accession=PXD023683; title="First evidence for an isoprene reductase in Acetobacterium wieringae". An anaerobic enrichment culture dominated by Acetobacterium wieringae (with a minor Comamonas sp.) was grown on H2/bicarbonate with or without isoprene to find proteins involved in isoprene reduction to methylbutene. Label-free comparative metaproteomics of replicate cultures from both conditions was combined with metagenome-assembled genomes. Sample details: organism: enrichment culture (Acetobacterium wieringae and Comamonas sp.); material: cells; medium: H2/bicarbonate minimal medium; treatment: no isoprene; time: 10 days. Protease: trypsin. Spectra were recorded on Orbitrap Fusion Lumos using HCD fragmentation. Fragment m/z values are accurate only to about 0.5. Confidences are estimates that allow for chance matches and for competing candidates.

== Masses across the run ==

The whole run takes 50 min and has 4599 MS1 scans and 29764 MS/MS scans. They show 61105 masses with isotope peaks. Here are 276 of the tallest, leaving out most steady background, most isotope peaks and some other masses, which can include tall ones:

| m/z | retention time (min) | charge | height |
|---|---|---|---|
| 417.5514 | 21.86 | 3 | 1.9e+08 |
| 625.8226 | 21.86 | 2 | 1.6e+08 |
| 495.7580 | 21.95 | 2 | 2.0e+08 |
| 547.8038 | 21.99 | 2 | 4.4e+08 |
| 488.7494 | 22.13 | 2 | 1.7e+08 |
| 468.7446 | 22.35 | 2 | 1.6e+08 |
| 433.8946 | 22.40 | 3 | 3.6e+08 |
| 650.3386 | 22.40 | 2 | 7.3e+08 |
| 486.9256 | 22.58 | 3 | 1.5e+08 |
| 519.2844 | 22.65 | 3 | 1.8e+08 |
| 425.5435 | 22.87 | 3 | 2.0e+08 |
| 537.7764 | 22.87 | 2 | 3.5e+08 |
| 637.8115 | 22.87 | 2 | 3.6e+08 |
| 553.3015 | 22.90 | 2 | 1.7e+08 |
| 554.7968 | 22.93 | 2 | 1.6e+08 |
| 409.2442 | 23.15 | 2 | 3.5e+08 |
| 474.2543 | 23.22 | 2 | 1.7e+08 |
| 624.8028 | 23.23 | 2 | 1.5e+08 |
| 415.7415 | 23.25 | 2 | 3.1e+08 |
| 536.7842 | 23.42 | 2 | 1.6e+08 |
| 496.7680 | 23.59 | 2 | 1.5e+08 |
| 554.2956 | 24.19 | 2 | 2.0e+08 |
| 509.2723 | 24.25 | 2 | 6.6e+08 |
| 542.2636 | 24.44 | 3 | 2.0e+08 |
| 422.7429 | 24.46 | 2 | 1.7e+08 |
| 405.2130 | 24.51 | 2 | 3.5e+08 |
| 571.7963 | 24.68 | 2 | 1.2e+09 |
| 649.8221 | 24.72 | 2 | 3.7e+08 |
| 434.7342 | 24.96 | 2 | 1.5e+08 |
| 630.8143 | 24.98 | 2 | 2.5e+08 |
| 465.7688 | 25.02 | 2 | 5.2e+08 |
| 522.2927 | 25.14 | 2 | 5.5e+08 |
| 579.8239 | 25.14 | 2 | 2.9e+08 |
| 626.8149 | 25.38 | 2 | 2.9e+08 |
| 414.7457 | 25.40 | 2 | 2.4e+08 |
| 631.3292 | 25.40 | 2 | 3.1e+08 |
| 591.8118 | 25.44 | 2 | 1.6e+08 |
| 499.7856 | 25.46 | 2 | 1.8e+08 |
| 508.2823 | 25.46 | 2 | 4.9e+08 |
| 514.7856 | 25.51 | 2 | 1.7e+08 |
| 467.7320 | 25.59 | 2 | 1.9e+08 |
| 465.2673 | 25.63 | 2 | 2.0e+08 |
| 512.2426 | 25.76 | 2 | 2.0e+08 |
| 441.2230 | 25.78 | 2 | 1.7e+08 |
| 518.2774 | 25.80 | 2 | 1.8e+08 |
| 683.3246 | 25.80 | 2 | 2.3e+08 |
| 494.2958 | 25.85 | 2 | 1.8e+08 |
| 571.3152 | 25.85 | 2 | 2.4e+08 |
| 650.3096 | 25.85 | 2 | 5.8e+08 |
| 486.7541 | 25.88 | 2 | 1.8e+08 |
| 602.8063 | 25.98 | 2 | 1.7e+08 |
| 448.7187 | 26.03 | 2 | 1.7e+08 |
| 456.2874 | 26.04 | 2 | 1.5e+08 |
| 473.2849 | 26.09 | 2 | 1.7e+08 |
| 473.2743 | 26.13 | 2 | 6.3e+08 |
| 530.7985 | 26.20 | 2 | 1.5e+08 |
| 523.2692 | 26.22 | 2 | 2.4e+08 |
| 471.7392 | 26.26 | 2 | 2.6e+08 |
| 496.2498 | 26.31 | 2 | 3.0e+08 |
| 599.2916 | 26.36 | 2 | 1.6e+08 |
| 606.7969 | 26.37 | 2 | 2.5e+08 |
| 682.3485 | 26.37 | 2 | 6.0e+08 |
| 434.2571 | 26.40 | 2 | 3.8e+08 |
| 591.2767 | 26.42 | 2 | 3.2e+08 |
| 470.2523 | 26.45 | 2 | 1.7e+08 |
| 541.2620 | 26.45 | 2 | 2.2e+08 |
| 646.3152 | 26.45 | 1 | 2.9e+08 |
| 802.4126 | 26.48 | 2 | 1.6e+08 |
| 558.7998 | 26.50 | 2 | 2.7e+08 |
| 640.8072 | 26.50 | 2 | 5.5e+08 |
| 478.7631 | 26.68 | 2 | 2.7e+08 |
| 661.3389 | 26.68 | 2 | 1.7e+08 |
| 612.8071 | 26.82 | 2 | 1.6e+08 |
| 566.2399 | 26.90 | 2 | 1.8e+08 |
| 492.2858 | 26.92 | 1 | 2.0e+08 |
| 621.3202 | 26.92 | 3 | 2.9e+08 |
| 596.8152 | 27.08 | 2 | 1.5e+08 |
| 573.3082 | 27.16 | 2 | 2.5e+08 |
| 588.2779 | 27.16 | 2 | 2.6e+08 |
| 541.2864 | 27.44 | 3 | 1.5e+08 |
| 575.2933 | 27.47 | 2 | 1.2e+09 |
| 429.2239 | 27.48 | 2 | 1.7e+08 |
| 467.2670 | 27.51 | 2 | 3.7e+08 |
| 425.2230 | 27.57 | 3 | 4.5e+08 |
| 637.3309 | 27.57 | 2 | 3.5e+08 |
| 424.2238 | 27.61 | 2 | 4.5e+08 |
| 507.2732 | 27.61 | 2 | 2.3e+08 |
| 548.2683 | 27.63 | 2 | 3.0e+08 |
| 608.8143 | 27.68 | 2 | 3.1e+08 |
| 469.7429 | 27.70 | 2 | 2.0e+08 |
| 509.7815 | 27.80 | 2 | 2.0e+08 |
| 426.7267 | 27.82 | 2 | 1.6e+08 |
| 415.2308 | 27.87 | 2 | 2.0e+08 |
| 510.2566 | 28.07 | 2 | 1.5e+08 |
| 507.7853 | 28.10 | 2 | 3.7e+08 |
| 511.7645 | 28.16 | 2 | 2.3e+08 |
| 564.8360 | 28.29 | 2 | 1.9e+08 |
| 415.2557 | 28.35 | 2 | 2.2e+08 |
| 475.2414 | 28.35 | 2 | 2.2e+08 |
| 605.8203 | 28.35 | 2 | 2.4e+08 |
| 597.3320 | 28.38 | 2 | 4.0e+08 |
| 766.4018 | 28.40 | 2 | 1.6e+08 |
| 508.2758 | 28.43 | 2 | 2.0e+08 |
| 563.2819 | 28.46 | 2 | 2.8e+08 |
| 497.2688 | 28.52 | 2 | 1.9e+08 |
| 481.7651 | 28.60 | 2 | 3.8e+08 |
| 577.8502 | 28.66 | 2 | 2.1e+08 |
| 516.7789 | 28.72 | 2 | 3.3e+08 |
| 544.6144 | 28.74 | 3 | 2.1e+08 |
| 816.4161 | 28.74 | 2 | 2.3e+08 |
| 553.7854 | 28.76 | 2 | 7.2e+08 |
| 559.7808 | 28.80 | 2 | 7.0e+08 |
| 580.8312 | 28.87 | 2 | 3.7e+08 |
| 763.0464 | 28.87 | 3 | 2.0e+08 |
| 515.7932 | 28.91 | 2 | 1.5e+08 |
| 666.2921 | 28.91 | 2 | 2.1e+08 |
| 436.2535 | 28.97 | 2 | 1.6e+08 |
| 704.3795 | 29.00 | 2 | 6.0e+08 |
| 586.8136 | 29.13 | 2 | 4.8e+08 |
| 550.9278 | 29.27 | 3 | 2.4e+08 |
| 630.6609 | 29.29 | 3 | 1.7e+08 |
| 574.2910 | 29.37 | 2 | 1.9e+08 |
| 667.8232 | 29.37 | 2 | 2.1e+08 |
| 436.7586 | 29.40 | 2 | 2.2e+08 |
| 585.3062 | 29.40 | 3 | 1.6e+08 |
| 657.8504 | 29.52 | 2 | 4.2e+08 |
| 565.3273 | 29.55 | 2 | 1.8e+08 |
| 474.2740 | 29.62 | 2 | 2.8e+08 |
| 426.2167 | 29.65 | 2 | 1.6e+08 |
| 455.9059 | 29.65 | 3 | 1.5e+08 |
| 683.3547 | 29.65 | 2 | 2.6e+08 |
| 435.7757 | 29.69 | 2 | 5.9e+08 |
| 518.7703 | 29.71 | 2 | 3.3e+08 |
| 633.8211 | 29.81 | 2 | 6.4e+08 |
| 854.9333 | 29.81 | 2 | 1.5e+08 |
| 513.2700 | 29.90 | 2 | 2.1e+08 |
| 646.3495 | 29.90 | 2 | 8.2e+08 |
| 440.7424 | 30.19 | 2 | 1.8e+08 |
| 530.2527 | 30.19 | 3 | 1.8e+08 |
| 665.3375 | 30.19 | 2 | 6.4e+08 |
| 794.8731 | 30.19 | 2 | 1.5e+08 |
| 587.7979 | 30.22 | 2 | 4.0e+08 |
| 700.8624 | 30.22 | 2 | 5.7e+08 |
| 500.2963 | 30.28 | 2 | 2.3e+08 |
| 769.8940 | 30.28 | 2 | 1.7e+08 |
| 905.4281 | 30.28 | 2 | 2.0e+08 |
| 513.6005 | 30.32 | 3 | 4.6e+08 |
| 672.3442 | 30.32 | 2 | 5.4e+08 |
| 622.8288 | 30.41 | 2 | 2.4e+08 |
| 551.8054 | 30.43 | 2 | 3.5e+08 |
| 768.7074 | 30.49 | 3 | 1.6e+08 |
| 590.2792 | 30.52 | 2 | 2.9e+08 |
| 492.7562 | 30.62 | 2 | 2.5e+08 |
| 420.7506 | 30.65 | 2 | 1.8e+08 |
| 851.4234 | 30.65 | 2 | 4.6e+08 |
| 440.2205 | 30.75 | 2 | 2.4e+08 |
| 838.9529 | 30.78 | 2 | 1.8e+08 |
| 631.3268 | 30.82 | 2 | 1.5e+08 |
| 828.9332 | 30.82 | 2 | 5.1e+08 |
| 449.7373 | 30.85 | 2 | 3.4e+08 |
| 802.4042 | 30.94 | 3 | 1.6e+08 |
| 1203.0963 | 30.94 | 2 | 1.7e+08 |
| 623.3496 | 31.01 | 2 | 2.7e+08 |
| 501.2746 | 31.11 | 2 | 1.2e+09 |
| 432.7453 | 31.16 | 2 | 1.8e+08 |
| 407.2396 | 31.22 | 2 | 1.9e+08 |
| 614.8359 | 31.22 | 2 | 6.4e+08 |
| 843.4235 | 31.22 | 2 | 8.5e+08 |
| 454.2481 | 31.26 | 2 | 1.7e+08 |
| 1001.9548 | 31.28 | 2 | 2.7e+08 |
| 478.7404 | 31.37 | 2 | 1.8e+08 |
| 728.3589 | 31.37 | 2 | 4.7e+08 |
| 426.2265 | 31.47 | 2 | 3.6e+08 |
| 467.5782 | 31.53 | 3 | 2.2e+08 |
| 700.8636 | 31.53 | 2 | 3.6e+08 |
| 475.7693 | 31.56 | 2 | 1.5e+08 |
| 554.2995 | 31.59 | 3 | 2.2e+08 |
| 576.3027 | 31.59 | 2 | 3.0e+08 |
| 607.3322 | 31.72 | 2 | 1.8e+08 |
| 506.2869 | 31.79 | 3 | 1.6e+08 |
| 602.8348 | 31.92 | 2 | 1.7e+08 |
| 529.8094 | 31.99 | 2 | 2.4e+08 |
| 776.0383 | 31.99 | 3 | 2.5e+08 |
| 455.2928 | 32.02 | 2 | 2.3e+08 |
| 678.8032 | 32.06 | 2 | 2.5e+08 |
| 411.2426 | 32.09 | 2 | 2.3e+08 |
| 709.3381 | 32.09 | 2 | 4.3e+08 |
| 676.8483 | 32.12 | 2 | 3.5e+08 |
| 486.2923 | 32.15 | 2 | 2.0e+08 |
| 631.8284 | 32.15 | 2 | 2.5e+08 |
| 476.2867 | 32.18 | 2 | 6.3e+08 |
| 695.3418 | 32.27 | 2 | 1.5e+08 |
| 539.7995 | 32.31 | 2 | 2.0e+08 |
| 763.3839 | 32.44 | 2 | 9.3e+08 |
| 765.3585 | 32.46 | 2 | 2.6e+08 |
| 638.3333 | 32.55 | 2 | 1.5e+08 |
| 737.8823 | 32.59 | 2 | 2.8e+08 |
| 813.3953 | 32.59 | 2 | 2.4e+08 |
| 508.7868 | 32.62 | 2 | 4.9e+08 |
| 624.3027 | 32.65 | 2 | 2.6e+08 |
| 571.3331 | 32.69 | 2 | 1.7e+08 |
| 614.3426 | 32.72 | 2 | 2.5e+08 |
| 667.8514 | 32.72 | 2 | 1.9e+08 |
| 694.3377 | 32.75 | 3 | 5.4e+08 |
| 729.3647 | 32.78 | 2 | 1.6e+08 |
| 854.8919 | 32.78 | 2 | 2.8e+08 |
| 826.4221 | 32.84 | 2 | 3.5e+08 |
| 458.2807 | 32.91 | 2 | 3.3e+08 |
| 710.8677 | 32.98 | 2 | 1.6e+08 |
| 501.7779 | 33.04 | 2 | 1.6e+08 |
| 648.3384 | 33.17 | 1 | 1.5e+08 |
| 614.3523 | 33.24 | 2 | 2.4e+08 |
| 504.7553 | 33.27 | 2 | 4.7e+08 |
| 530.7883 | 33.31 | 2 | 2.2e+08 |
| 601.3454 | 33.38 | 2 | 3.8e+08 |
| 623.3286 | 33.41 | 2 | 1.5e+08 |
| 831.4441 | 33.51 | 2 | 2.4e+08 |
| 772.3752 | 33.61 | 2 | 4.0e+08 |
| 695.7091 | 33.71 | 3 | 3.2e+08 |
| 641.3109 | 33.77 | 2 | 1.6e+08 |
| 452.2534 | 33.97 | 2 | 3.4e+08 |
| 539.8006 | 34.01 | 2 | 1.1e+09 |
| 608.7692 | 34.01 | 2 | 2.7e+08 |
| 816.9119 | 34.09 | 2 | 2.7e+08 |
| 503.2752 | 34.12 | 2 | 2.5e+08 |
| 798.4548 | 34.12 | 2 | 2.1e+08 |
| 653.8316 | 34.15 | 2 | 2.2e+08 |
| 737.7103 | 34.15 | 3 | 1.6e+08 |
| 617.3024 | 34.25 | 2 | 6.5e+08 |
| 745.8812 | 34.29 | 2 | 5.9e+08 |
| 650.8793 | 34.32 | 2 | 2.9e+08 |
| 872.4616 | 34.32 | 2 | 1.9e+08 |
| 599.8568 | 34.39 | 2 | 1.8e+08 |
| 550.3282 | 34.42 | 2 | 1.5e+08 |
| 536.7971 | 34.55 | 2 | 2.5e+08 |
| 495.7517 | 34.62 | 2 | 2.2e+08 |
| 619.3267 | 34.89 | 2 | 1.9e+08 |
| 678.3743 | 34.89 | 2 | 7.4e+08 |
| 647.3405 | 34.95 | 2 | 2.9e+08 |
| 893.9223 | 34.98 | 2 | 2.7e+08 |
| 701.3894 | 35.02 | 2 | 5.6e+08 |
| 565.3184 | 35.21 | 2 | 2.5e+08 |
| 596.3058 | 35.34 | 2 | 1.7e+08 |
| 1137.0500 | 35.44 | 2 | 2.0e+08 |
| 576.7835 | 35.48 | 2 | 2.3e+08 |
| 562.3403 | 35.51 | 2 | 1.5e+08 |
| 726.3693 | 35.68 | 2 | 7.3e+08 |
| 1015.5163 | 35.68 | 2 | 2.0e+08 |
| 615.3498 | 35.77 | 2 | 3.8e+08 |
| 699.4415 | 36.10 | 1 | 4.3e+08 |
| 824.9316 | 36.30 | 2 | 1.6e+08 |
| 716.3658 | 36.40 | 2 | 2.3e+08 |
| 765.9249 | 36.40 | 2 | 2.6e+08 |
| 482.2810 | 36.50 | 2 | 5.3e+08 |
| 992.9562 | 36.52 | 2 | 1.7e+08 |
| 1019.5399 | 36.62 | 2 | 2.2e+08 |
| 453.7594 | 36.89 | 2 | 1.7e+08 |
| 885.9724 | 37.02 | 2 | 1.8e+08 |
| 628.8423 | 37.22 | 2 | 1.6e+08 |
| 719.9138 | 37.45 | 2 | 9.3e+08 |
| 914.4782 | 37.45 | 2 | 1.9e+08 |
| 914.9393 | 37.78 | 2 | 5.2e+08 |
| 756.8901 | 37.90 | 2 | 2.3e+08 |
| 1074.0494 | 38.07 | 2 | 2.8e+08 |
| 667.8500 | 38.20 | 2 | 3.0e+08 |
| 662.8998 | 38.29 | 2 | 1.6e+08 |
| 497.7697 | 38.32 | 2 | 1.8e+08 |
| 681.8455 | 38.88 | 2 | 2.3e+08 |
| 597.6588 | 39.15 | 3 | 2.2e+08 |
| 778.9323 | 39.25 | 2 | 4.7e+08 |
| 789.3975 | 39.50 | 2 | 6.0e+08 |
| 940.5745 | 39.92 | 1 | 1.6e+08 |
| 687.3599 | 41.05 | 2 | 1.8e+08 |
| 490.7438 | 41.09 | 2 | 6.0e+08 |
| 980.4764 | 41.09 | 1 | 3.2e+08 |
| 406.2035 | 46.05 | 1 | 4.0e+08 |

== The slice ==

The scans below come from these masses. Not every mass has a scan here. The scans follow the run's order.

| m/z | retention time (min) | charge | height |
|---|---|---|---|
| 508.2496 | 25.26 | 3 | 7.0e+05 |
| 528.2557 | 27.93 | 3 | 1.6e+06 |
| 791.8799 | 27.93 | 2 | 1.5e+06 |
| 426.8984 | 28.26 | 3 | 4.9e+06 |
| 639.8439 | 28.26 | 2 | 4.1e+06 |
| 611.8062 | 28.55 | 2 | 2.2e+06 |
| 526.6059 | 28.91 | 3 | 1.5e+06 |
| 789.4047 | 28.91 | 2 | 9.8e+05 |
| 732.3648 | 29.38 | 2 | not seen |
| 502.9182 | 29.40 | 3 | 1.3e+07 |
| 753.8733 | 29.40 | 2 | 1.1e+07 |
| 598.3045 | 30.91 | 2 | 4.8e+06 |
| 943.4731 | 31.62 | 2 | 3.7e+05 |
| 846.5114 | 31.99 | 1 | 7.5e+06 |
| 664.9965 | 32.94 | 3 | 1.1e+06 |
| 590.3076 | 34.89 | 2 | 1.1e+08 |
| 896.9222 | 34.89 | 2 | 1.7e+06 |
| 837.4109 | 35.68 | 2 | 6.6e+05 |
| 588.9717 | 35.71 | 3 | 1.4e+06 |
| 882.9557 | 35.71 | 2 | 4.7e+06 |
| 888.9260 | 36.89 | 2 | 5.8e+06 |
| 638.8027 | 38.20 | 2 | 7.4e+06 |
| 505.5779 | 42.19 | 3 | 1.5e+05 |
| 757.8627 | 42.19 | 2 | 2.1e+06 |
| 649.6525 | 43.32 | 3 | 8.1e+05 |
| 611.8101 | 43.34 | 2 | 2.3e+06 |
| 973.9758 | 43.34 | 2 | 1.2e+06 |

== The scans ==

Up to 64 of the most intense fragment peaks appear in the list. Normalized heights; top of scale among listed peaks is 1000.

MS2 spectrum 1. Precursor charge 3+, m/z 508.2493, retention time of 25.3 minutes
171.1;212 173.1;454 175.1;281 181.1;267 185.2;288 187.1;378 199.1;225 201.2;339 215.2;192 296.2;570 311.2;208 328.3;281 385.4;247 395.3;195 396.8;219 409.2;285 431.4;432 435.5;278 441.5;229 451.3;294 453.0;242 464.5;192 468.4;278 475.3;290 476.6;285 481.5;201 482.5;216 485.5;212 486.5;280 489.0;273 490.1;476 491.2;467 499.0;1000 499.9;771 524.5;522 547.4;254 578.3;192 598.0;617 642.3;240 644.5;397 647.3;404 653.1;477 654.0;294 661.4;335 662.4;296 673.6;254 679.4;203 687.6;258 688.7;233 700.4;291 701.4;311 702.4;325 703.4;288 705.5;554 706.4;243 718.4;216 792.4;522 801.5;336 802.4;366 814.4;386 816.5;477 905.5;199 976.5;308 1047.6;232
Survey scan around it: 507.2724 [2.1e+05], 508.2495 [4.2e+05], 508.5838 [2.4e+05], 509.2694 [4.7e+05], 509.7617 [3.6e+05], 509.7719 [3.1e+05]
Possible sequences: {"LSQM[Oxidation]AAIMNEKDR": "secure"}
Fragment assignments:
mz,ion
173.1,a(2)
175.1,y(1)
201.2,b(2)
311.2,b(3)-H2O
396.8,y(6)++
489.0,y(8)++ or b(9)++
524.5,y(9)++
547.4,y(4) or b(5)
598.0,y(10)++
661.4,y(5)
705.5,y(12)++
792.4,y(6)
905.5,y(7)
976.5,b(9) or y(8)
1047.6,y(9)

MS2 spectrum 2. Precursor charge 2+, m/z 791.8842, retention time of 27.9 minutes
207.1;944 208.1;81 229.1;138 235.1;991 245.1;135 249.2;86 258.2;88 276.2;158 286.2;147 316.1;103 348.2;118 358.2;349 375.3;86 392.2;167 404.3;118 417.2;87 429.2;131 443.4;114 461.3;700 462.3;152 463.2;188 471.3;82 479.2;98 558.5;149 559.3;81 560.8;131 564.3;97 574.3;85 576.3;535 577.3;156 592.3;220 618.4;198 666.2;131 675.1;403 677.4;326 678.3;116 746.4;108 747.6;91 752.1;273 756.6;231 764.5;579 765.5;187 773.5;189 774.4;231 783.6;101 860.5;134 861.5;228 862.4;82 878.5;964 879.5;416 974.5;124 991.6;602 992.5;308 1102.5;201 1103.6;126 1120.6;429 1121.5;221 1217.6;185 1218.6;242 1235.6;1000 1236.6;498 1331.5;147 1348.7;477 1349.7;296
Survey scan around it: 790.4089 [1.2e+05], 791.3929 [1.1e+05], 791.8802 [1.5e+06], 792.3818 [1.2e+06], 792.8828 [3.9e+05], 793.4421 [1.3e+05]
Possible sequences: {"AYLDELNSTN[Deamidated]GKEK": "secure"}
Fragment assignments:
mz,ion
207.1,a(2)
235.1,b(2)
258.2,y(2)-H2O
276.2,y(2)
348.2,b(3)
404.3,y(3)
443.4,y(4)-H2O
461.3,y(4)
462.3,y(4) isotope
463.2,b(4)
560.8,y(10)++
564.3,a(5)
574.3,b(5)-H2O
576.3,y(5)
577.3,y(5) isotope
592.3,b(5)
618.4,y(11)++
675.1,y(12)++
677.4,y(6)
678.3,y(6) isotope
746.4,y(7)-H2O
756.6,y(13)++
764.5,y(7)
765.5,y(7) isotope
860.5,y(8)-H2O
861.5,y(8)-NH3
862.4,y(8)-NH3 isotope
878.5,y(8)
879.5,y(8) isotope
974.5,y(9)-NH3
991.6,y(9)
992.5,y(9) isotope
1120.6,y(10)
1121.5,y(10) isotope
1217.6,y(11)-H2O
1218.6,y(11)-NH3
1235.6,y(11)
1236.6,y(11) isotope
1348.7,y(12)
1349.7,y(12) isotope

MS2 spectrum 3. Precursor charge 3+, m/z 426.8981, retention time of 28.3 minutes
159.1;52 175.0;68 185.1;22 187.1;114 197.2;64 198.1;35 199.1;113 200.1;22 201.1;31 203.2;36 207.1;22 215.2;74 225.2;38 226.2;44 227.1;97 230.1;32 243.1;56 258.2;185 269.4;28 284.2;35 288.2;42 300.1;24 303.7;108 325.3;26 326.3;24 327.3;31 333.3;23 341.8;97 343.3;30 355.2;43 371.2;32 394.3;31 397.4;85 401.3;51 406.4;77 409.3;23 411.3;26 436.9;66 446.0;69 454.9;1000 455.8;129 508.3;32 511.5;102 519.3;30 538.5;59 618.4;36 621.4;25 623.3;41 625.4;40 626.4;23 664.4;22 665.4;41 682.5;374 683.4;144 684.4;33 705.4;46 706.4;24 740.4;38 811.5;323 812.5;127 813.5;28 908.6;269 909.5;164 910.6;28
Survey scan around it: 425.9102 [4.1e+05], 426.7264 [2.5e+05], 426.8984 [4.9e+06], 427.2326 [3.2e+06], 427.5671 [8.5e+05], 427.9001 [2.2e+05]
Possible sequences: {"AGELPEGSHILR": "secure"}
Fragment assignments:
mz,ion
230.1,a(3)
258.2,b(3)
288.2,y(2)
303.7,y(8)+++
341.8,y(6)++
397.4,y(7)-H2O++ or y(11)-H2O+++
401.3,y(3)
406.4,y(7)++
454.9,y(8)++
511.5,y(9)++
538.5,y(4)
625.4,y(5)
682.5,y(6)
683.4,y(6) isotope
811.5,y(7)
812.5,y(7) isotope
908.6,y(8)
909.5,y(8) isotope

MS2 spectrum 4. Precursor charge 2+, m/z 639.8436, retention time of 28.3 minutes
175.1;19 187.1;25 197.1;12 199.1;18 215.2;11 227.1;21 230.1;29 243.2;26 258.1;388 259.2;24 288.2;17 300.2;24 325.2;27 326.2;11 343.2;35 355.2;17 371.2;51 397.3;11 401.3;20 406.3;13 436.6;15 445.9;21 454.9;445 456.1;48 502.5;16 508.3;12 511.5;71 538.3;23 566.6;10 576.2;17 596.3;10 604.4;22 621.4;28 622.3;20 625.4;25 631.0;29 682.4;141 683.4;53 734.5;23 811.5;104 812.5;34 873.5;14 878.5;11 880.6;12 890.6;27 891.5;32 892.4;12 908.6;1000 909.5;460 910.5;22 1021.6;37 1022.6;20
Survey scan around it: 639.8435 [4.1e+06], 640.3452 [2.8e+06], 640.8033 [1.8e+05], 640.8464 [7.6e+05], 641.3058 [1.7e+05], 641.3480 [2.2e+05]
The same neutral mass as scan 3, at another charge and at about the same time. Shared peaks include that scan's y(3), y(4), y(5), y(6), y(7), y(8), y(8)++ and y(9)++.
Possible sequences: {"AGELPEGSHILR": "secure"}
Fragment assignments:
mz,ion
175.1,y(1)
230.1,a(3)
258.1,b(3)
288.2,y(2)
343.2,a(4)
371.2,b(4)
401.3,y(3)
454.9,y(8)++
511.5,y(9)++
538.3,y(4)
604.4,y(11)++
625.4,y(5)
631.0,p-H2O++
682.4,y(6)
683.4,y(6) isotope
811.5,y(7)
812.5,y(7) isotope
890.6,y(8)-H2O
891.5,y(8)-NH3
892.4,y(8)-NH3 isotope
908.6,y(8)
909.5,y(8) isotope
1021.6,y(9)
1022.6,y(9) isotope

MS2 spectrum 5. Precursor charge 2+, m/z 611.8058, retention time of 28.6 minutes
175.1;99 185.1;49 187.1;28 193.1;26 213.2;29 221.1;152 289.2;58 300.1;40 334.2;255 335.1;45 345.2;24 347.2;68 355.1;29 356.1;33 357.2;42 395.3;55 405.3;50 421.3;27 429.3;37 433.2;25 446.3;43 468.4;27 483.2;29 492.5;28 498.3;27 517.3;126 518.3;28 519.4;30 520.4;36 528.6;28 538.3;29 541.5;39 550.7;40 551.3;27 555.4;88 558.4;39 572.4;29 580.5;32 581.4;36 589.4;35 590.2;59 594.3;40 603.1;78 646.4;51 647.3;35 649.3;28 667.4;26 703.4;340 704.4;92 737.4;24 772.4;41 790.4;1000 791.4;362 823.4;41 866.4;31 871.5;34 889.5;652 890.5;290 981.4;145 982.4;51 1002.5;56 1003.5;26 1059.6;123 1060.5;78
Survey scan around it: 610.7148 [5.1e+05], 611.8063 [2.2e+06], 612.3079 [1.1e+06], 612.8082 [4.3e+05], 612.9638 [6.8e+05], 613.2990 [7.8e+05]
Possible sequences: {"YGIVSGEAVGDR": "secure"}
Fragment assignments:
mz,ion
175.1,y(1)
193.1,a(2)
221.1,b(2)
334.2,b(3)
347.2,y(3)
405.3,a(4)
429.3,y(4)-NH3
446.3,y(4)
517.3,y(5)
518.3,y(5) isotope
520.4,b(5)
646.4,y(6)
703.4,y(7)
704.4,y(7) isotope
772.4,y(8)-H2O
790.4,y(8)
791.4,y(8) isotope
871.5,y(9)-H2O
889.5,y(9)
890.5,y(9) isotope
1002.5,y(10)
1003.5,y(10) isotope
1059.6,y(11)
1060.5,y(11) isotope

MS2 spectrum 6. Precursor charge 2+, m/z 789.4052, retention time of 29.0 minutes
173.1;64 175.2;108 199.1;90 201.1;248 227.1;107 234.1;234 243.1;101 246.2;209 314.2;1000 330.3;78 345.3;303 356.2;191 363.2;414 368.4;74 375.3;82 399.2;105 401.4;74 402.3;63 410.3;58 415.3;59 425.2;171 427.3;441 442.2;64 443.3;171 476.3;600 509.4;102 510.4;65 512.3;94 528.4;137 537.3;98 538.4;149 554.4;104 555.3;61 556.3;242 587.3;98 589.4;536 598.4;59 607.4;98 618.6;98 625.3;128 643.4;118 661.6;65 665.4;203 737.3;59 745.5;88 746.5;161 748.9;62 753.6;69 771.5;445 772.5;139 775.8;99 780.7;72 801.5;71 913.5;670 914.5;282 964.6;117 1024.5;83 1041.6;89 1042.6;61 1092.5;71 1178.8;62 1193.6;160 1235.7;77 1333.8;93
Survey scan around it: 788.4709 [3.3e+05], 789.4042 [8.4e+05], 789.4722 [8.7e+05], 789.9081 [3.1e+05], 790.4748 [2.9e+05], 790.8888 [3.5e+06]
Possible sequences: {"ALASGHQPNDLLDAR": "probable"}
Fragment assignments:
mz,ion
175.2,y(1)
246.2,y(2)
509.4,a(6)
537.3,b(6)
587.3,y(5)
618.6,y(11)++
665.4,b(7)
913.5,y(8)
914.5,y(8) isotope
1024.5,y(9)-NH3
1041.6,y(9)
1042.6,y(9) isotope
1178.8,y(10)
1235.7,y(11)

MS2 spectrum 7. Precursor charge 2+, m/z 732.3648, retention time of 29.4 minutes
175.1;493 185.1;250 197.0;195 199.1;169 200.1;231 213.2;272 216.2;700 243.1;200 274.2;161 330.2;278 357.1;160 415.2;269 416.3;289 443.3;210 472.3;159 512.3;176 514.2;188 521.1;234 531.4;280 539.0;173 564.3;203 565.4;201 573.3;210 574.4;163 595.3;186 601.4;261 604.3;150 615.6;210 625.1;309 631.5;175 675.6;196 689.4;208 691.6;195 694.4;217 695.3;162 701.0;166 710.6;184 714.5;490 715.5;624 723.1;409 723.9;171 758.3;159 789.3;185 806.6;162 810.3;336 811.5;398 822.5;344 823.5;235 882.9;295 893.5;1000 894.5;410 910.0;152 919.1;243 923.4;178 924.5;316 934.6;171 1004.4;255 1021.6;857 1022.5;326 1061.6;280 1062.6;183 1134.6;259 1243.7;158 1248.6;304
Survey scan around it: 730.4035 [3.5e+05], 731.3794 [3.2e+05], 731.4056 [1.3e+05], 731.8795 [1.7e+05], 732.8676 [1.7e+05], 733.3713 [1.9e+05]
Possible sequences: {"NTNLQAQYDQLR": "secure"}
Fragment assignments:
mz,ion
175.1,y(1)
199.1,b(2)-NH3
216.2,b(2)
330.2,b(3)
416.3,y(3)
443.3,b(4)
531.4,y(4)
625.1,y(10)++
675.6,y(11)++
694.4,y(5)
723.1,p-H2O++
822.5,y(6)
823.5,y(6) isotope
893.5,y(7)
894.5,y(7) isotope
1021.6,y(8)
1022.5,y(8) isotope
1134.6,y(9)
1248.6,y(10)

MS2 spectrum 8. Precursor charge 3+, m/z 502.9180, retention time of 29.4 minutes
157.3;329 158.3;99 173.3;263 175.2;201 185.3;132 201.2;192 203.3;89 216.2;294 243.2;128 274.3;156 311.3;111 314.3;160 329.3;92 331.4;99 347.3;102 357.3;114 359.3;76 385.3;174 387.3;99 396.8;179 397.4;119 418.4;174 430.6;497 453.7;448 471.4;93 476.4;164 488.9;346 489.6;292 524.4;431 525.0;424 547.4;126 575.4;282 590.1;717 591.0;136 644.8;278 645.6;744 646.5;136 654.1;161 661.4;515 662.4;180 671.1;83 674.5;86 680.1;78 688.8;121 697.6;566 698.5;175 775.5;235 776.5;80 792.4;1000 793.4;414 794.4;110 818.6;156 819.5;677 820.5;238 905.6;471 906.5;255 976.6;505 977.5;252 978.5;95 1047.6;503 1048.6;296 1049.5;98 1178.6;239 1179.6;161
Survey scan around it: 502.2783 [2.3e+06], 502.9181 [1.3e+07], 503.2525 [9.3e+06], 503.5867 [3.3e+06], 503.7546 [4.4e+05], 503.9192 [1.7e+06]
Compared with scan 1, this peptide measures about 15.99 Da lighter. The peaks in common include scan 1's b(2), y(1), y(5), y(6), y(6)++, y(7), y(9) and y(9)++. Moved by the same mass, divided by the ion's charge: that scan's y(10)++ to 590.1, y(12)++ to 697.6.
Possible sequences: {"LSQMAAIMNEKDR": "secure"}
Fragment assignments:
mz,ion
175.2,y(1)
201.2,b(2)
274.3,y(4)++
311.3,b(3)-H2O
329.3,b(3)
331.4,y(5)++
396.8,y(6)++
418.4,y(3)
453.7,y(7)++
488.9,y(8)++
524.4,y(9)++
547.4,y(4)
590.1,y(10)++
654.1,y(11)++
661.4,y(5)
662.4,y(5) isotope
697.6,y(12)++
792.4,y(6)
793.4,y(6) isotope
905.6,y(7)
906.5,y(7) isotope
976.6,y(8)
977.5,y(8) isotope
1047.6,y(9)
1048.6,y(9) isotope
1178.6,y(10)
1179.6,y(10) isotope

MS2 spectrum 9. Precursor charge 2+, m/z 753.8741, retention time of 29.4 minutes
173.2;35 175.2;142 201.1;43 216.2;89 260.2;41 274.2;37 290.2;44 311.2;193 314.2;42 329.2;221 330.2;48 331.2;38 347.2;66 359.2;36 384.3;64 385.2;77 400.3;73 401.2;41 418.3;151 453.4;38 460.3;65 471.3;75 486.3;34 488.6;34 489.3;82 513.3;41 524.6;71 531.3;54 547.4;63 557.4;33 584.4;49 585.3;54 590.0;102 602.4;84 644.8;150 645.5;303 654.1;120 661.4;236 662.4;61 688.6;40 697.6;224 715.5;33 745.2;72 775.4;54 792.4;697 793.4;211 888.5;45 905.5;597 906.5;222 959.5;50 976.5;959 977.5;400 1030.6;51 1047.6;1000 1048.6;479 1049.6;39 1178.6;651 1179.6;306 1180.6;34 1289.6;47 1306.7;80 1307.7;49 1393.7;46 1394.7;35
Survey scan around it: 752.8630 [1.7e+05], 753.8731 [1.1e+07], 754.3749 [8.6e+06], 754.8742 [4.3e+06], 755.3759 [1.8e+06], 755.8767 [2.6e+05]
Same neutral mass as scan 8, in a different charge state and at about the same time. Recurring here: scan 8's y(7)++, y(8), y(9), y(9)++, y(10), y(10)++, y(11)++ and y(12)++.
Possible sequences: {"LSQMAAIMNEKDR": "secure"}
Fragment assignments:
mz,ion
173.2,a(2)
175.2,y(1)
201.1,b(2)
290.2,y(2)
311.2,b(3)-H2O
329.2,b(3)
400.3,y(3)-H2O
418.3,y(3)
453.4,y(7)++
460.3,b(4)
513.3,b(5)-H2O
524.6,y(9)++
531.3,b(5)
547.4,y(4)
584.4,b(6)-H2O
585.3,b(6)-NH3
590.0,y(10)++
602.4,b(6)
654.1,y(11)++
661.4,y(5)
662.4,y(5) isotope
697.6,y(12)++
715.5,b(7)
775.4,y(6)-NH3
792.4,y(6)
793.4,y(6) isotope
888.5,y(7)-NH3
905.5,y(7)
906.5,y(7) isotope
959.5,y(8)-NH3
976.5,y(8)
977.5,y(8) isotope
1030.6,y(9)-NH3
1047.6,y(9)
1048.6,y(9) isotope
1178.6,y(10)
1179.6,y(10) isotope
1289.6,y(11)-NH3
1306.7,y(11)
1307.7,y(11) isotope
1393.7,y(12)
1394.7,y(12) isotope

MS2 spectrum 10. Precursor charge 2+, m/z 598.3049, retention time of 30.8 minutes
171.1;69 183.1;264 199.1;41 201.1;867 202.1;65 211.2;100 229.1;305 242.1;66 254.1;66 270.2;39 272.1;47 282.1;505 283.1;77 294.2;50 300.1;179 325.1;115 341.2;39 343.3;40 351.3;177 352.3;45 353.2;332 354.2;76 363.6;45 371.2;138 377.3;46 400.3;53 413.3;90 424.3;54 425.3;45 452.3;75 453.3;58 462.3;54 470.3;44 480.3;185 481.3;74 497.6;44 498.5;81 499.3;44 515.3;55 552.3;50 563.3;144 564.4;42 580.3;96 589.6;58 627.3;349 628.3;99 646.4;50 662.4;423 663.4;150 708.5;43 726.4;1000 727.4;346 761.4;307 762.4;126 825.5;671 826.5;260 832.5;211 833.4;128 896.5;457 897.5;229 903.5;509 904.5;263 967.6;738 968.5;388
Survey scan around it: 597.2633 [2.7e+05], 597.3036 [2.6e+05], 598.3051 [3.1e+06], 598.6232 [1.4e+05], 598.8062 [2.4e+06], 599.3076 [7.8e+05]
Possible sequences: {"EVAAVVM[Oxidation]EGFK": "secure"}
Fragment assignments:
mz,ion
201.1,a(2)
211.2,b(2)-H2O
229.1,b(2)
272.1,a(3)
282.1,b(3)-H2O
294.2,y(2)
300.1,b(3)
343.3,a(4)
351.3,y(3)
352.3,y(3) isotope
353.2,b(4)-H2O
371.2,b(4)
413.3,y(7)++
452.3,b(5)-H2O
462.3,y(4)-H2O
470.3,b(5)
480.3,y(4)
481.3,y(4) isotope
627.3,y(5)
628.3,y(5) isotope
708.5,y(6)-H2O
726.4,y(6)
727.4,y(6) isotope
825.5,y(7)
826.5,y(7) isotope
896.5,y(8)
897.5,y(8) isotope
967.6,y(9)
968.5,y(9) isotope

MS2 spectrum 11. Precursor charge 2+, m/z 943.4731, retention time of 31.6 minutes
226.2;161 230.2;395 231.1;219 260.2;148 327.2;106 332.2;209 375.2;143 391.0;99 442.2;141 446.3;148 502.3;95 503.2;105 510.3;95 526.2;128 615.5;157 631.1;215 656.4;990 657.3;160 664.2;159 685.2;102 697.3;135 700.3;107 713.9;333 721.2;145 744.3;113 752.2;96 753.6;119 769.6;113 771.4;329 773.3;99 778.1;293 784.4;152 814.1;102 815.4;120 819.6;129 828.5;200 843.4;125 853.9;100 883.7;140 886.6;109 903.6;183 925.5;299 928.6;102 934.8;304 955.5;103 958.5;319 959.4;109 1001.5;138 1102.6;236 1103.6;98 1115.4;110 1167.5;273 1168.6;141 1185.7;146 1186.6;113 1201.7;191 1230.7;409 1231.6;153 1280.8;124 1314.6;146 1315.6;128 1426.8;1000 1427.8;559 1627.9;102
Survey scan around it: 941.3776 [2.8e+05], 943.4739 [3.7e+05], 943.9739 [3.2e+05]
Possible sequences: {"TETKPQVTDDDPLADIK": "secure"}
Fragment assignments:
mz,ion
231.1,b(2)
260.2,y(2)
332.2,b(3)
375.2,y(3)
442.2,b(4)-H2O
446.3,y(4)
656.4,y(6)
713.9,y(13)++
771.4,y(7)
778.1,y(14)++
784.4,b(7)
814.1,b(15)++
819.6,y(15)-H2O++
828.5,y(15)++
886.6,y(8)
934.8,p-H2O++
1001.5,y(9)
1102.6,y(10)
1103.6,y(10) isotope
1115.4,b(10)
1201.7,y(11)
1230.7,b(11)
1231.6,b(11) isotope
1426.8,y(13)
1427.8,y(13) isotope

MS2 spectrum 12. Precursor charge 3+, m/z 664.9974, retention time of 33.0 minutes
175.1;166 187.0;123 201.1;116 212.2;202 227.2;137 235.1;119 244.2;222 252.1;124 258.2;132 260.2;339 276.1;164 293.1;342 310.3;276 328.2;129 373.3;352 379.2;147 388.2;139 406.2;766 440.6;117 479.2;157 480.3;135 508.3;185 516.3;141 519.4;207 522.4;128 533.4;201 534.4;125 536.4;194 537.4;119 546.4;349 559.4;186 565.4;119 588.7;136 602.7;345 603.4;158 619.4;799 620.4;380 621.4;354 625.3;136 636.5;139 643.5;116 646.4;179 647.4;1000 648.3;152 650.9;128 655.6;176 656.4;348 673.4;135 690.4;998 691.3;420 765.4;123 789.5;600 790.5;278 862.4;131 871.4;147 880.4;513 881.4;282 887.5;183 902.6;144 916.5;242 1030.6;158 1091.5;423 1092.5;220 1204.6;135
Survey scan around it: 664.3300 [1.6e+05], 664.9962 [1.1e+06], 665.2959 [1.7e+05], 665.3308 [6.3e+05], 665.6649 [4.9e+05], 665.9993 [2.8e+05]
Possible sequences: {"AEGHIQEDPNLVAPFAER": "secure"}
Fragment assignments:
mz,ion
175.1,y(1)
201.1,b(2)
258.2,b(3)
508.3,b(5)
522.4,y(4)
546.4,b(10)++
602.7,b(11)++
619.4,y(5)
620.4,y(5) isotope
636.5,b(6)
643.5,b(12)-H2O++
690.4,y(6)
691.3,y(6) isotope
765.4,b(7)
789.5,y(7)
790.5,y(7) isotope
862.4,b(8)-H2O
880.4,b(8)
881.4,b(8) isotope
902.6,y(8)
1091.5,b(10)
1092.5,b(10) isotope
1204.6,b(11)

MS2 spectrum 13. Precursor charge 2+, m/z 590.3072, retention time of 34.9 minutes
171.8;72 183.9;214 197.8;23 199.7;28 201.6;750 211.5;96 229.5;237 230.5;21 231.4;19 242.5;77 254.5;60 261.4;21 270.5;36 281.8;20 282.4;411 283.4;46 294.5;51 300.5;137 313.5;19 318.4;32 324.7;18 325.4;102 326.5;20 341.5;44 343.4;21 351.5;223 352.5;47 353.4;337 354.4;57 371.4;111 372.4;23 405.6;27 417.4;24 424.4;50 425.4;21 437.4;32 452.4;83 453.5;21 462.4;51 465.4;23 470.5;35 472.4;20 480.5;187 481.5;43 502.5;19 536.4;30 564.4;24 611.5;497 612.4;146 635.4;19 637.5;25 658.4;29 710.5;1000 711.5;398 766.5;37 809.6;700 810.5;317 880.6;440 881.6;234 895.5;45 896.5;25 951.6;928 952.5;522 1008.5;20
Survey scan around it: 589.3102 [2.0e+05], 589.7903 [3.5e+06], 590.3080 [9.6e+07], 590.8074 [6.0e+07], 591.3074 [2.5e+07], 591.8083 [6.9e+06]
Against scan 10, the neutral mass is about 16.00 Da lighter. The peaks in common include scan 10's b(2), b(3), b(4), b(5), y(2), y(3) and y(4). Shifted by that mass: that scan's y(5) to 611.5, y(6) to 710.5, y(7) to 809.6, y(8) to 880.6, y(9) to 951.6.
Possible sequences: {"EVAAVVMEGFK": "secure"}
Fragment assignments:
mz,ion
229.5,b(2)
294.5,y(2)
300.5,b(3)
343.4,a(4)
351.5,y(3)
352.5,y(3) isotope
353.4,b(4)-H2O
371.4,b(4)
372.4,b(4) isotope
452.4,b(5)-H2O
453.5,b(5)-H2O isotope
462.4,y(4)-H2O
470.5,b(5)
480.5,y(4)
481.5,y(4) isotope
611.5,y(5)
612.4,y(5) isotope
710.5,y(6)
711.5,y(6) isotope
809.6,y(7)
810.5,y(7) isotope
880.6,y(8)
881.6,y(8) isotope
951.6,y(9)
952.5,y(9) isotope

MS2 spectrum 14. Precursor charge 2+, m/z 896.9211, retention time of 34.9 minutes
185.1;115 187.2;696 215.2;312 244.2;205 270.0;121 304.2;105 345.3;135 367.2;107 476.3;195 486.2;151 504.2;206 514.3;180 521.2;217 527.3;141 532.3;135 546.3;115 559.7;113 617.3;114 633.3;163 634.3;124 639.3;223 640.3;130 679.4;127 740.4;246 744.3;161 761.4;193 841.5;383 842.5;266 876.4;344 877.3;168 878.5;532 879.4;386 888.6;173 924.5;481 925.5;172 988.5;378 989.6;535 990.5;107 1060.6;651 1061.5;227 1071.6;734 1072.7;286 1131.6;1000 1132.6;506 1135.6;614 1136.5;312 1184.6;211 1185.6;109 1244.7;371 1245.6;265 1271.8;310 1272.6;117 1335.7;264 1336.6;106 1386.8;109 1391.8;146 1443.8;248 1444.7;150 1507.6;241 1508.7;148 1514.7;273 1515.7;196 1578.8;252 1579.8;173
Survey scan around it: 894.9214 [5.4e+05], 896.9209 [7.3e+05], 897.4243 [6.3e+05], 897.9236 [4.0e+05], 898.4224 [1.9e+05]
Possible sequences: {"TLAGDSLFM[Oxidation]TTYTAER": "secure"}
Fragment assignments:
mz,ion
187.2,a(2)
215.2,b(2)
304.2,y(2)
476.3,y(4)
527.3,b(6)-H2O
639.3,y(5)
740.4,y(6)
841.5,y(7)
842.5,y(7) isotope
988.5,y(8)
1135.6,y(9)
1136.5,y(9) isotope
1335.7,y(11)
1336.6,y(11) isotope
1507.6,y(13)
1508.7,y(13) isotope
1578.8,y(14)
1579.8,y(14) isotope

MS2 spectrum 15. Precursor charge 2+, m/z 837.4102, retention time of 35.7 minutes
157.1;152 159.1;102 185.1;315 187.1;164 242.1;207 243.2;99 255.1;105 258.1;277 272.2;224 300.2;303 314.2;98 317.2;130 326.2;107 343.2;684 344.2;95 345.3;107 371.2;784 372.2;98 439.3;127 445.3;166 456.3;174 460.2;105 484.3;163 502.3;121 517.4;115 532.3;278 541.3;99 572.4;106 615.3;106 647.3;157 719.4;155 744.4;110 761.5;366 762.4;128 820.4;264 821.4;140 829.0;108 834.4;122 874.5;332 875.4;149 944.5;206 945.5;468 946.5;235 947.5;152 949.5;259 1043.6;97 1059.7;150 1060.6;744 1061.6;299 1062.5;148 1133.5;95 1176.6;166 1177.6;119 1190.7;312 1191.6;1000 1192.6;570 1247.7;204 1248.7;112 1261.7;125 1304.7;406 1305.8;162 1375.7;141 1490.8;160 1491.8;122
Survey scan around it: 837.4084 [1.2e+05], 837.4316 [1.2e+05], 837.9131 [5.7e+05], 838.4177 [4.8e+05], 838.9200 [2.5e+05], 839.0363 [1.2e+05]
Possible sequences: {"VLEAAGWIDSDGDGIR": "probable"}
Fragment assignments:
mz,ion
157.1,y(1)-H2O
159.1,imm W
185.1,a(2)
314.2,a(3)
345.3,y(3)
456.3,a(5)
460.2,y(4)
484.3,b(5)
517.4,y(5)
541.3,b(6)
615.3,y(6)-NH3
719.4,y(7)
834.4,y(8)
1133.5,y(10)
1190.7,y(11)
1261.7,y(12)

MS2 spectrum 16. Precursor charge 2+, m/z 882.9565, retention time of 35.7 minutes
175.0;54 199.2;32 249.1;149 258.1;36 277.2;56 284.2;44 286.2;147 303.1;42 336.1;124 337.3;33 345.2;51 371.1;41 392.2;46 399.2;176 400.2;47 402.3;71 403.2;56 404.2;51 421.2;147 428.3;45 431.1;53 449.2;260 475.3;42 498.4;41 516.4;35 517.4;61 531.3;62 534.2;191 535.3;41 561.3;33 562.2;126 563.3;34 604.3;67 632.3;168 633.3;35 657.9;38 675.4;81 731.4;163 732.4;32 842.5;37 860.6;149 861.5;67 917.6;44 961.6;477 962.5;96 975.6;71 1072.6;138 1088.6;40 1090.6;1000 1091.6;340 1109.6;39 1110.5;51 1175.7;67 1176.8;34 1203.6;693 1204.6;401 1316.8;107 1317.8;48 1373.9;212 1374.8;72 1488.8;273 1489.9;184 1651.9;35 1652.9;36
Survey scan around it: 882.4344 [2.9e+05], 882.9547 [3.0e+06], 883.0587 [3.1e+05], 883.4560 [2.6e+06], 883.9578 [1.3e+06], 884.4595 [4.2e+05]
Possible sequences: {"IYDGLIETEVTEVQR": "secure"}
Fragment assignments:
mz,ion
175.0,y(1)
249.1,a(2)
277.2,b(2)
286.2,y(2)-NH3
303.1,y(2)
392.2,b(3)
402.3,y(3)
421.2,a(4)
449.2,b(4)
531.3,y(4)
534.2,a(5)
562.2,b(5)
563.3,b(5) isotope
632.3,y(5)
633.3,y(5) isotope
675.4,b(6)
731.4,y(6)
732.4,y(6) isotope
842.5,y(7)-H2O
860.6,y(7)
861.5,y(7) isotope
961.6,y(8)
962.5,y(8) isotope
1072.6,y(9)-H2O
1090.6,y(9)
1091.6,y(9) isotope
1203.6,y(10)
1204.6,y(10) isotope
1316.8,y(11)
1317.8,y(11) isotope
1373.9,y(12)
1374.8,y(12) isotope
1488.8,y(13)
1489.9,y(13) isotope
1651.9,y(14)
1652.9,y(14) isotope

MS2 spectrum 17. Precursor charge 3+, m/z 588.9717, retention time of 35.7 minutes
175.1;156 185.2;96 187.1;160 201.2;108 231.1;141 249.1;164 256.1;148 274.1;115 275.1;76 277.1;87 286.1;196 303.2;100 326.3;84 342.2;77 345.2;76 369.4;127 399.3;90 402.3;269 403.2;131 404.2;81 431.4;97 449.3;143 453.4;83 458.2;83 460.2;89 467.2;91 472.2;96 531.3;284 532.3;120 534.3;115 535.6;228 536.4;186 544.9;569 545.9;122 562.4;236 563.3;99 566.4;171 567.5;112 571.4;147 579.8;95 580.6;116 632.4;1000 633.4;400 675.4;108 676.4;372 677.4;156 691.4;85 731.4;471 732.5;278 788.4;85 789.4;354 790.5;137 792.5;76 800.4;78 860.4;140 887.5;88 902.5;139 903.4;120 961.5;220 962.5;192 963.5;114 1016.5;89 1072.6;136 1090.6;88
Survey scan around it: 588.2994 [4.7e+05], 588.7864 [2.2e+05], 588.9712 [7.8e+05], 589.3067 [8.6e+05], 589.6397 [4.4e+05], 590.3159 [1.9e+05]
Same neutral mass as scan 16, at another charge and at about the same time. Shared peaks include scan 16's y(2), y(3), y(4), y(5), y(6), y(7), y(8) and y(9).
Possible sequences: {"IYDGLIETEVTEVQR": "secure"}
Fragment assignments:
mz,ion
175.1,y(1)
277.1,b(2)
286.1,y(2)-NH3
303.2,y(2)
402.3,y(3)
449.3,b(4)
453.4,b(8)++
531.3,y(4)
532.3,y(4) isotope
534.3,a(5)
562.4,b(5)
563.3,b(5) isotope
632.4,y(5)
633.4,y(5) isotope
675.4,b(6)
731.4,y(6)
732.5,y(6) isotope
860.4,y(7)
961.5,y(8)
1016.5,b(9)-H2O
1072.6,y(9)-H2O
1090.6,y(9)

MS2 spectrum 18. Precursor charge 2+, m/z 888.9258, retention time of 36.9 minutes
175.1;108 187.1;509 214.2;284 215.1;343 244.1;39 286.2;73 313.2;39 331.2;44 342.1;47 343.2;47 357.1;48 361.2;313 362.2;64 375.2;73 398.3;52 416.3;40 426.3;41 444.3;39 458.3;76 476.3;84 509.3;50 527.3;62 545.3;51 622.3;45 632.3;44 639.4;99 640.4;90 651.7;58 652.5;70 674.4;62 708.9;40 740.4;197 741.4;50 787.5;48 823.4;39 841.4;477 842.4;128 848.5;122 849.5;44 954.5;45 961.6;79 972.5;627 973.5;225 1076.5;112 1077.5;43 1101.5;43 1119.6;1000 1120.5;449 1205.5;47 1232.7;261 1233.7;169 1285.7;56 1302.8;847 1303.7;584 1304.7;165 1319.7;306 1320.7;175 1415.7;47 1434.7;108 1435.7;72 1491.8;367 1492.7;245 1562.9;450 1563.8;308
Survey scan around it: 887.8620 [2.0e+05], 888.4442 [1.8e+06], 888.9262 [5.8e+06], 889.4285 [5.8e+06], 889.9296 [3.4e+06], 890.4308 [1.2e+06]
Compared with scan 14, the neutral mass is about 15.99 Da lighter. The peaks in common include scan 14's b(2), y(4), y(5), y(6) and y(7). Moved by the same mass: scan 14's y(8) to 972.5, y(9) to 1119.6, y(11) to 1319.7, y(13) to 1491.8, y(14) to 1562.9.
Possible sequences: {"TLAGDSLFMTTYTAER": "secure"}
Fragment assignments:
mz,ion
175.1,y(1)
187.1,a(2)
215.1,b(2)
375.2,y(3)
476.3,y(4)
527.3,b(6)-H2O
545.3,b(6)
622.3,y(5)-NH3
639.4,y(5)
708.9,y(12)-H2O++
740.4,y(6)
741.4,y(6) isotope
787.5,b(8)-H2O
823.4,y(7)-H2O
841.4,y(7)
842.4,y(7) isotope
954.5,y(8)-H2O
972.5,y(8)
973.5,y(8) isotope
1101.5,y(9)-H2O
1119.6,y(9)
1120.5,y(9) isotope
1232.7,y(10)
1233.7,y(10) isotope
1319.7,y(11)
1320.7,y(11) isotope
1434.7,y(12)
1435.7,y(12) isotope
1491.8,y(13)
1492.7,y(13) isotope
1562.9,y(14)
1563.8,y(14) isotope

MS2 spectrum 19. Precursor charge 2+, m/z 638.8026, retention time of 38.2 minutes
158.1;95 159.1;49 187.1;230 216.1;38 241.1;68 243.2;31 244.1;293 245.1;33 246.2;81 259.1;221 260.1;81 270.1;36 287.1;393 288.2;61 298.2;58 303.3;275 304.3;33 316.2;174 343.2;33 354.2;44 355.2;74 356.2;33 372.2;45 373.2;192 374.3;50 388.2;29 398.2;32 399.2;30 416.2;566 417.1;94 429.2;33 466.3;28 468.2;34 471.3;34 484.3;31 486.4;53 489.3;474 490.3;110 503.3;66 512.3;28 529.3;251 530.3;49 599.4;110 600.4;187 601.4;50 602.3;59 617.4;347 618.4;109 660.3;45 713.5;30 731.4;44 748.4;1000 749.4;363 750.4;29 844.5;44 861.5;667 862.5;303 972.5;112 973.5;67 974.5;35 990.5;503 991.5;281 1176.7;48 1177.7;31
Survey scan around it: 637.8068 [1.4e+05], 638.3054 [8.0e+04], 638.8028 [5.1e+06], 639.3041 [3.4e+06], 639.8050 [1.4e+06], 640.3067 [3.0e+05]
Possible sequences: {"[Carbamyl]-GGEELMQWGVK": "probable"}
Fragment assignments:
mz,ion
158.1,b(2)
246.2,y(2)
259.1,a(3)
270.1,b(3)-NH3
287.1,b(3)
303.3,y(3)
388.2,a(4)
398.2,b(4)-H2O
416.2,b(4)
417.1,b(4) isotope
471.3,y(4)-H2O
489.3,y(4)
490.3,y(4) isotope
529.3,b(5)
530.3,b(5) isotope
599.4,y(5)-H2O
600.4,y(5)-NH3
601.4,y(5)-NH3 isotope
617.4,y(5)
618.4,y(5) isotope
660.3,b(6)
731.4,y(6)-NH3
748.4,y(6)
749.4,y(6) isotope
844.5,y(7)-NH3
861.5,y(7)
862.5,y(7) isotope
972.5,y(8)-H2O
974.5,b(8)
990.5,y(8)
991.5,y(8) isotope
1176.7,y(10)
1177.7,y(10) isotope

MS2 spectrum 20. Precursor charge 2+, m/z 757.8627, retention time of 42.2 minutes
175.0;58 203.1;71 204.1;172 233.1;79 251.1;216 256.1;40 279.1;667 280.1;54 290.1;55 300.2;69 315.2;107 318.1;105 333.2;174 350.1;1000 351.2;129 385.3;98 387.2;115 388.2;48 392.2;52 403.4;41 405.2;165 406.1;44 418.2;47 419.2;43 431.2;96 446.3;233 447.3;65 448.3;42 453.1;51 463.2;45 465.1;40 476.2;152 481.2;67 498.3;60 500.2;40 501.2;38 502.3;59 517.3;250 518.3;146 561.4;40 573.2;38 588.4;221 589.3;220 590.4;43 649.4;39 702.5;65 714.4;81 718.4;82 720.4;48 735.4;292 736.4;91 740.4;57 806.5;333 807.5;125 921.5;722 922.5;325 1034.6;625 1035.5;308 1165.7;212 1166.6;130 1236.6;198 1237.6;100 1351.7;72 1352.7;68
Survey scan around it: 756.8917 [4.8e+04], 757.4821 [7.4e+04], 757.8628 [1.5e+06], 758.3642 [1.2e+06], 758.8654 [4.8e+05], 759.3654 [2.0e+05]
Possible sequences: {"YDAMLDAFAALEGK": "secure"}
Fragment assignments:
mz,ion
204.1,y(2)
251.1,a(2)
279.1,b(2)
315.2,y(3)-H2O
333.2,y(3)
350.1,b(3)
351.2,b(3) isotope
446.3,y(4)
447.3,y(4) isotope
453.1,a(4)
463.2,b(4)-H2O
481.2,b(4)
517.3,y(5)
588.4,y(6)
718.4,y(7)-NH3
735.4,y(7)
736.4,y(7) isotope
806.5,y(8)
807.5,y(8) isotope
921.5,y(9)
922.5,y(9) isotope
1034.6,y(10)
1035.5,y(10) isotope
1165.7,y(11)
1166.6,y(11) isotope
1236.6,y(12)
1237.6,y(12) isotope
1351.7,y(13)
1352.7,y(13) isotope

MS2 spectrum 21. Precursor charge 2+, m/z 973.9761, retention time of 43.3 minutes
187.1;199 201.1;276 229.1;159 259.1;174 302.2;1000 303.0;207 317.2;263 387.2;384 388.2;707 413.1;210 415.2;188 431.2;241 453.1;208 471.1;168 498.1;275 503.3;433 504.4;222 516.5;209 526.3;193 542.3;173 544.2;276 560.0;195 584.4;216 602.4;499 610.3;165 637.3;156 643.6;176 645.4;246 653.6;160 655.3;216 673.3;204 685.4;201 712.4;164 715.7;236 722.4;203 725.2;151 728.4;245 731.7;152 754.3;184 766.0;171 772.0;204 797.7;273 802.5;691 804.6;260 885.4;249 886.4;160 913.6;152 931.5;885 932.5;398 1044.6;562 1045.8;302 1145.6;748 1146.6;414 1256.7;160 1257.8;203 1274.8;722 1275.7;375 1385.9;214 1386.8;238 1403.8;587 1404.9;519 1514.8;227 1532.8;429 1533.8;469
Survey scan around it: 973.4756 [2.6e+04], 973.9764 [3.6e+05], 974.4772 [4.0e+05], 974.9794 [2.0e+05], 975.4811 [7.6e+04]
Possible sequences: {"ADDIEEETIESLVDAGLK": "secure"}
Fragment assignments:
mz,ion
187.1,b(2)
302.2,b(3)
317.2,y(3)
388.2,y(4)
415.2,b(4)
503.3,y(5)
526.3,b(5)-H2O
544.2,b(5)
584.4,y(6)-H2O
602.4,y(6)
645.4,a(6)
655.3,b(6)-H2O
673.3,b(6)
802.5,y(8)
885.4,b(8)-H2O
886.4,b(8)-H2O isotope
913.6,y(9)-H2O
931.5,y(9)
932.5,y(9) isotope
1044.6,y(10)
1145.6,y(11)
1146.6,y(11) isotope
1256.7,y(12)-H2O
1274.8,y(12)
1275.7,y(12) isotope
1386.8,y(13)-NH3
1403.8,y(13)
1404.9,y(13) isotope
1514.8,y(14)-H2O
1532.8,y(14)
1533.8,y(14) isotope

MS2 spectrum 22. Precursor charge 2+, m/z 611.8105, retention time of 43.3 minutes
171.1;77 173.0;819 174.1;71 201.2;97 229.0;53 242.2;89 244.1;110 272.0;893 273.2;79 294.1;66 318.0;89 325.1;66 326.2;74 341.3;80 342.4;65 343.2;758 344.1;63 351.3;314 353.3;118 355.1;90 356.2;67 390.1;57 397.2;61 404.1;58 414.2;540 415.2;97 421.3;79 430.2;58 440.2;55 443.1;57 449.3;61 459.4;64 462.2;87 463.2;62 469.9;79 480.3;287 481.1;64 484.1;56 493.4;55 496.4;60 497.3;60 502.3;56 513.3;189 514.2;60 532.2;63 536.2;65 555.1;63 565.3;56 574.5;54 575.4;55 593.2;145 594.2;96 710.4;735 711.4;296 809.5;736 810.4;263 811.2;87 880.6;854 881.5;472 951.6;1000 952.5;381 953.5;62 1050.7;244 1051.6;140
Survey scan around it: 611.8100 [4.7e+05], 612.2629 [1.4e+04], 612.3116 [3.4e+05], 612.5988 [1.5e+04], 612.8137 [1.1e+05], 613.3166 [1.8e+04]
Relative to scan 13, this peptide measures about 43.01 Da heavier. Shared peaks include that scan's y(2), y(3), y(4), y(6), y(7), y(8) and y(9). Moved by the same mass: scan 13's b(2) to 272.0, b(3) to 343.2, b(4) to 414.2, b(5) to 513.3.
Possible sequences: {"[Carbamyl]-EVAAVVMEGFK": "probable"}
Fragment assignments:
mz,ion
173.0,b(1)
244.1,a(2)
272.0,b(2)
294.1,y(2)
326.2,b(3)-NH3
343.2,b(3)
351.3,y(3)
414.2,b(4)
415.2,b(4) isotope
462.2,y(4)-H2O
480.3,y(4)
481.1,y(4) isotope
513.3,b(5)
514.2,b(5) isotope
593.2,y(5)-H2O
710.4,y(6)
711.4,y(6) isotope
809.5,y(7)
810.4,y(7) isotope
880.6,y(8)
881.5,y(8) isotope
951.6,y(9)
952.5,y(9) isotope
1050.7,y(10)
1051.6,y(10) isotope

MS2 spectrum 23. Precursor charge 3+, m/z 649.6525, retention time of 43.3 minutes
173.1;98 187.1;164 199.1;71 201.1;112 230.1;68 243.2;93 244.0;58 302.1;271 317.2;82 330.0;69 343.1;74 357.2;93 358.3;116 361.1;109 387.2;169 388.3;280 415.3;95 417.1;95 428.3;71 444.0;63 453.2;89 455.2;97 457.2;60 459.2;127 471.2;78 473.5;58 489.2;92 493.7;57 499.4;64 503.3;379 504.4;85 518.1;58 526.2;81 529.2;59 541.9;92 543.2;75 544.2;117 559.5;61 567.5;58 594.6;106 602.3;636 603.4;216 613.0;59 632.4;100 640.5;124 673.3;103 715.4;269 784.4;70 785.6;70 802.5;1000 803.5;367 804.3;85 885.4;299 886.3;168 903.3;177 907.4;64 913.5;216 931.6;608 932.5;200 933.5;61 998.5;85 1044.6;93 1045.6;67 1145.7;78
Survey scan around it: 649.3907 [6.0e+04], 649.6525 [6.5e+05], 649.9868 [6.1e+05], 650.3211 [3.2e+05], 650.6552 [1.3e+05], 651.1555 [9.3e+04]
The same neutral mass as scan 21, at another charge and at about the same time. Recurring here: that scan's y(3), y(4), y(5), y(6), y(8), y(9), y(10) and y(11).
Possible sequences: {"ADDIEEETIESLVDAGLK": "secure"}
Fragment assignments:
mz,ion
187.1,b(2)
243.2,y(2)-NH3
302.1,b(3)
317.2,y(3)
358.3,y(7)++
387.2,a(4)
388.3,y(4)
415.3,b(4)
503.3,y(5)
504.4,y(5) isotope
526.2,b(5)-H2O
544.2,b(5)
602.3,y(6)
603.4,y(6) isotope
673.3,b(6)
715.4,y(7)
802.5,y(8)
803.5,y(8) isotope
885.4,b(8)-H2O
886.3,b(8)-H2O isotope
903.3,b(8)
913.5,y(9)-H2O
931.6,y(9)
932.5,y(9) isotope
1044.6,y(10)
1045.6,y(10) isotope
1145.7,y(11)

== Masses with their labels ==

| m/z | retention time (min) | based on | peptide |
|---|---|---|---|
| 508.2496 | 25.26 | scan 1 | LSQM[Oxidation]AAIMNEKDR |
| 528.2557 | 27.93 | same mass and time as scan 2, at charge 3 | AYLDELNSTN[Deamidated]GKEK |
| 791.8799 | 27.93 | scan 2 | AYLDELNSTN[Deamidated]GKEK |
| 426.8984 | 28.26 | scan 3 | AGELPEGSHILR |
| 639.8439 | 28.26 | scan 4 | AGELPEGSHILR |
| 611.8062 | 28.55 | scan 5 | YGIVSGEAVGDR |
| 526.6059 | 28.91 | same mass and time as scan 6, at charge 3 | ALASGHQPNDLLDAR |
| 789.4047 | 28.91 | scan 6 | ALASGHQPNDLLDAR |
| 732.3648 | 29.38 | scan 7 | NTNLQAQYDQLR |
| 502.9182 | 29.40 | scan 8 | LSQMAAIMNEKDR |
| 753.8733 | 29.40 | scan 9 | LSQMAAIMNEKDR |
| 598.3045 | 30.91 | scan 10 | EVAAVVM[Oxidation]EGFK |
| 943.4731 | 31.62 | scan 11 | TETKPQVTDDDPLADIK |
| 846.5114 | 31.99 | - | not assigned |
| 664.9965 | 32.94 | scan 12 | AEGHIQEDPNLVAPFAER |
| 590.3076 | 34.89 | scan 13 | EVAAVVMEGFK |
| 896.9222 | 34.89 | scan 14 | TLAGDSLFM[Oxidation]TTYTAER |
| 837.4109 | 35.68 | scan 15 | VLEAAGWIDSDGDGIR |
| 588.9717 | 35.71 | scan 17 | IYDGLIETEVTEVQR |
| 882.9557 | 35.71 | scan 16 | IYDGLIETEVTEVQR |
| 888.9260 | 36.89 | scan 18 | TLAGDSLFMTTYTAER |
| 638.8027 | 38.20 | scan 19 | [Carbamyl]-GGEELMQWGVK |
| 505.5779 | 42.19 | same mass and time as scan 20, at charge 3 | YDAMLDAFAALEGK |
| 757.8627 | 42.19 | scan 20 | YDAMLDAFAALEGK |
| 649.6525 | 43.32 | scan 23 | ADDIEEETIESLVDAGLK |
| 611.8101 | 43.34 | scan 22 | [Carbamyl]-EVAAVVMEGFK |
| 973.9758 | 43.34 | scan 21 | ADDIEEETIESLVDAGLK |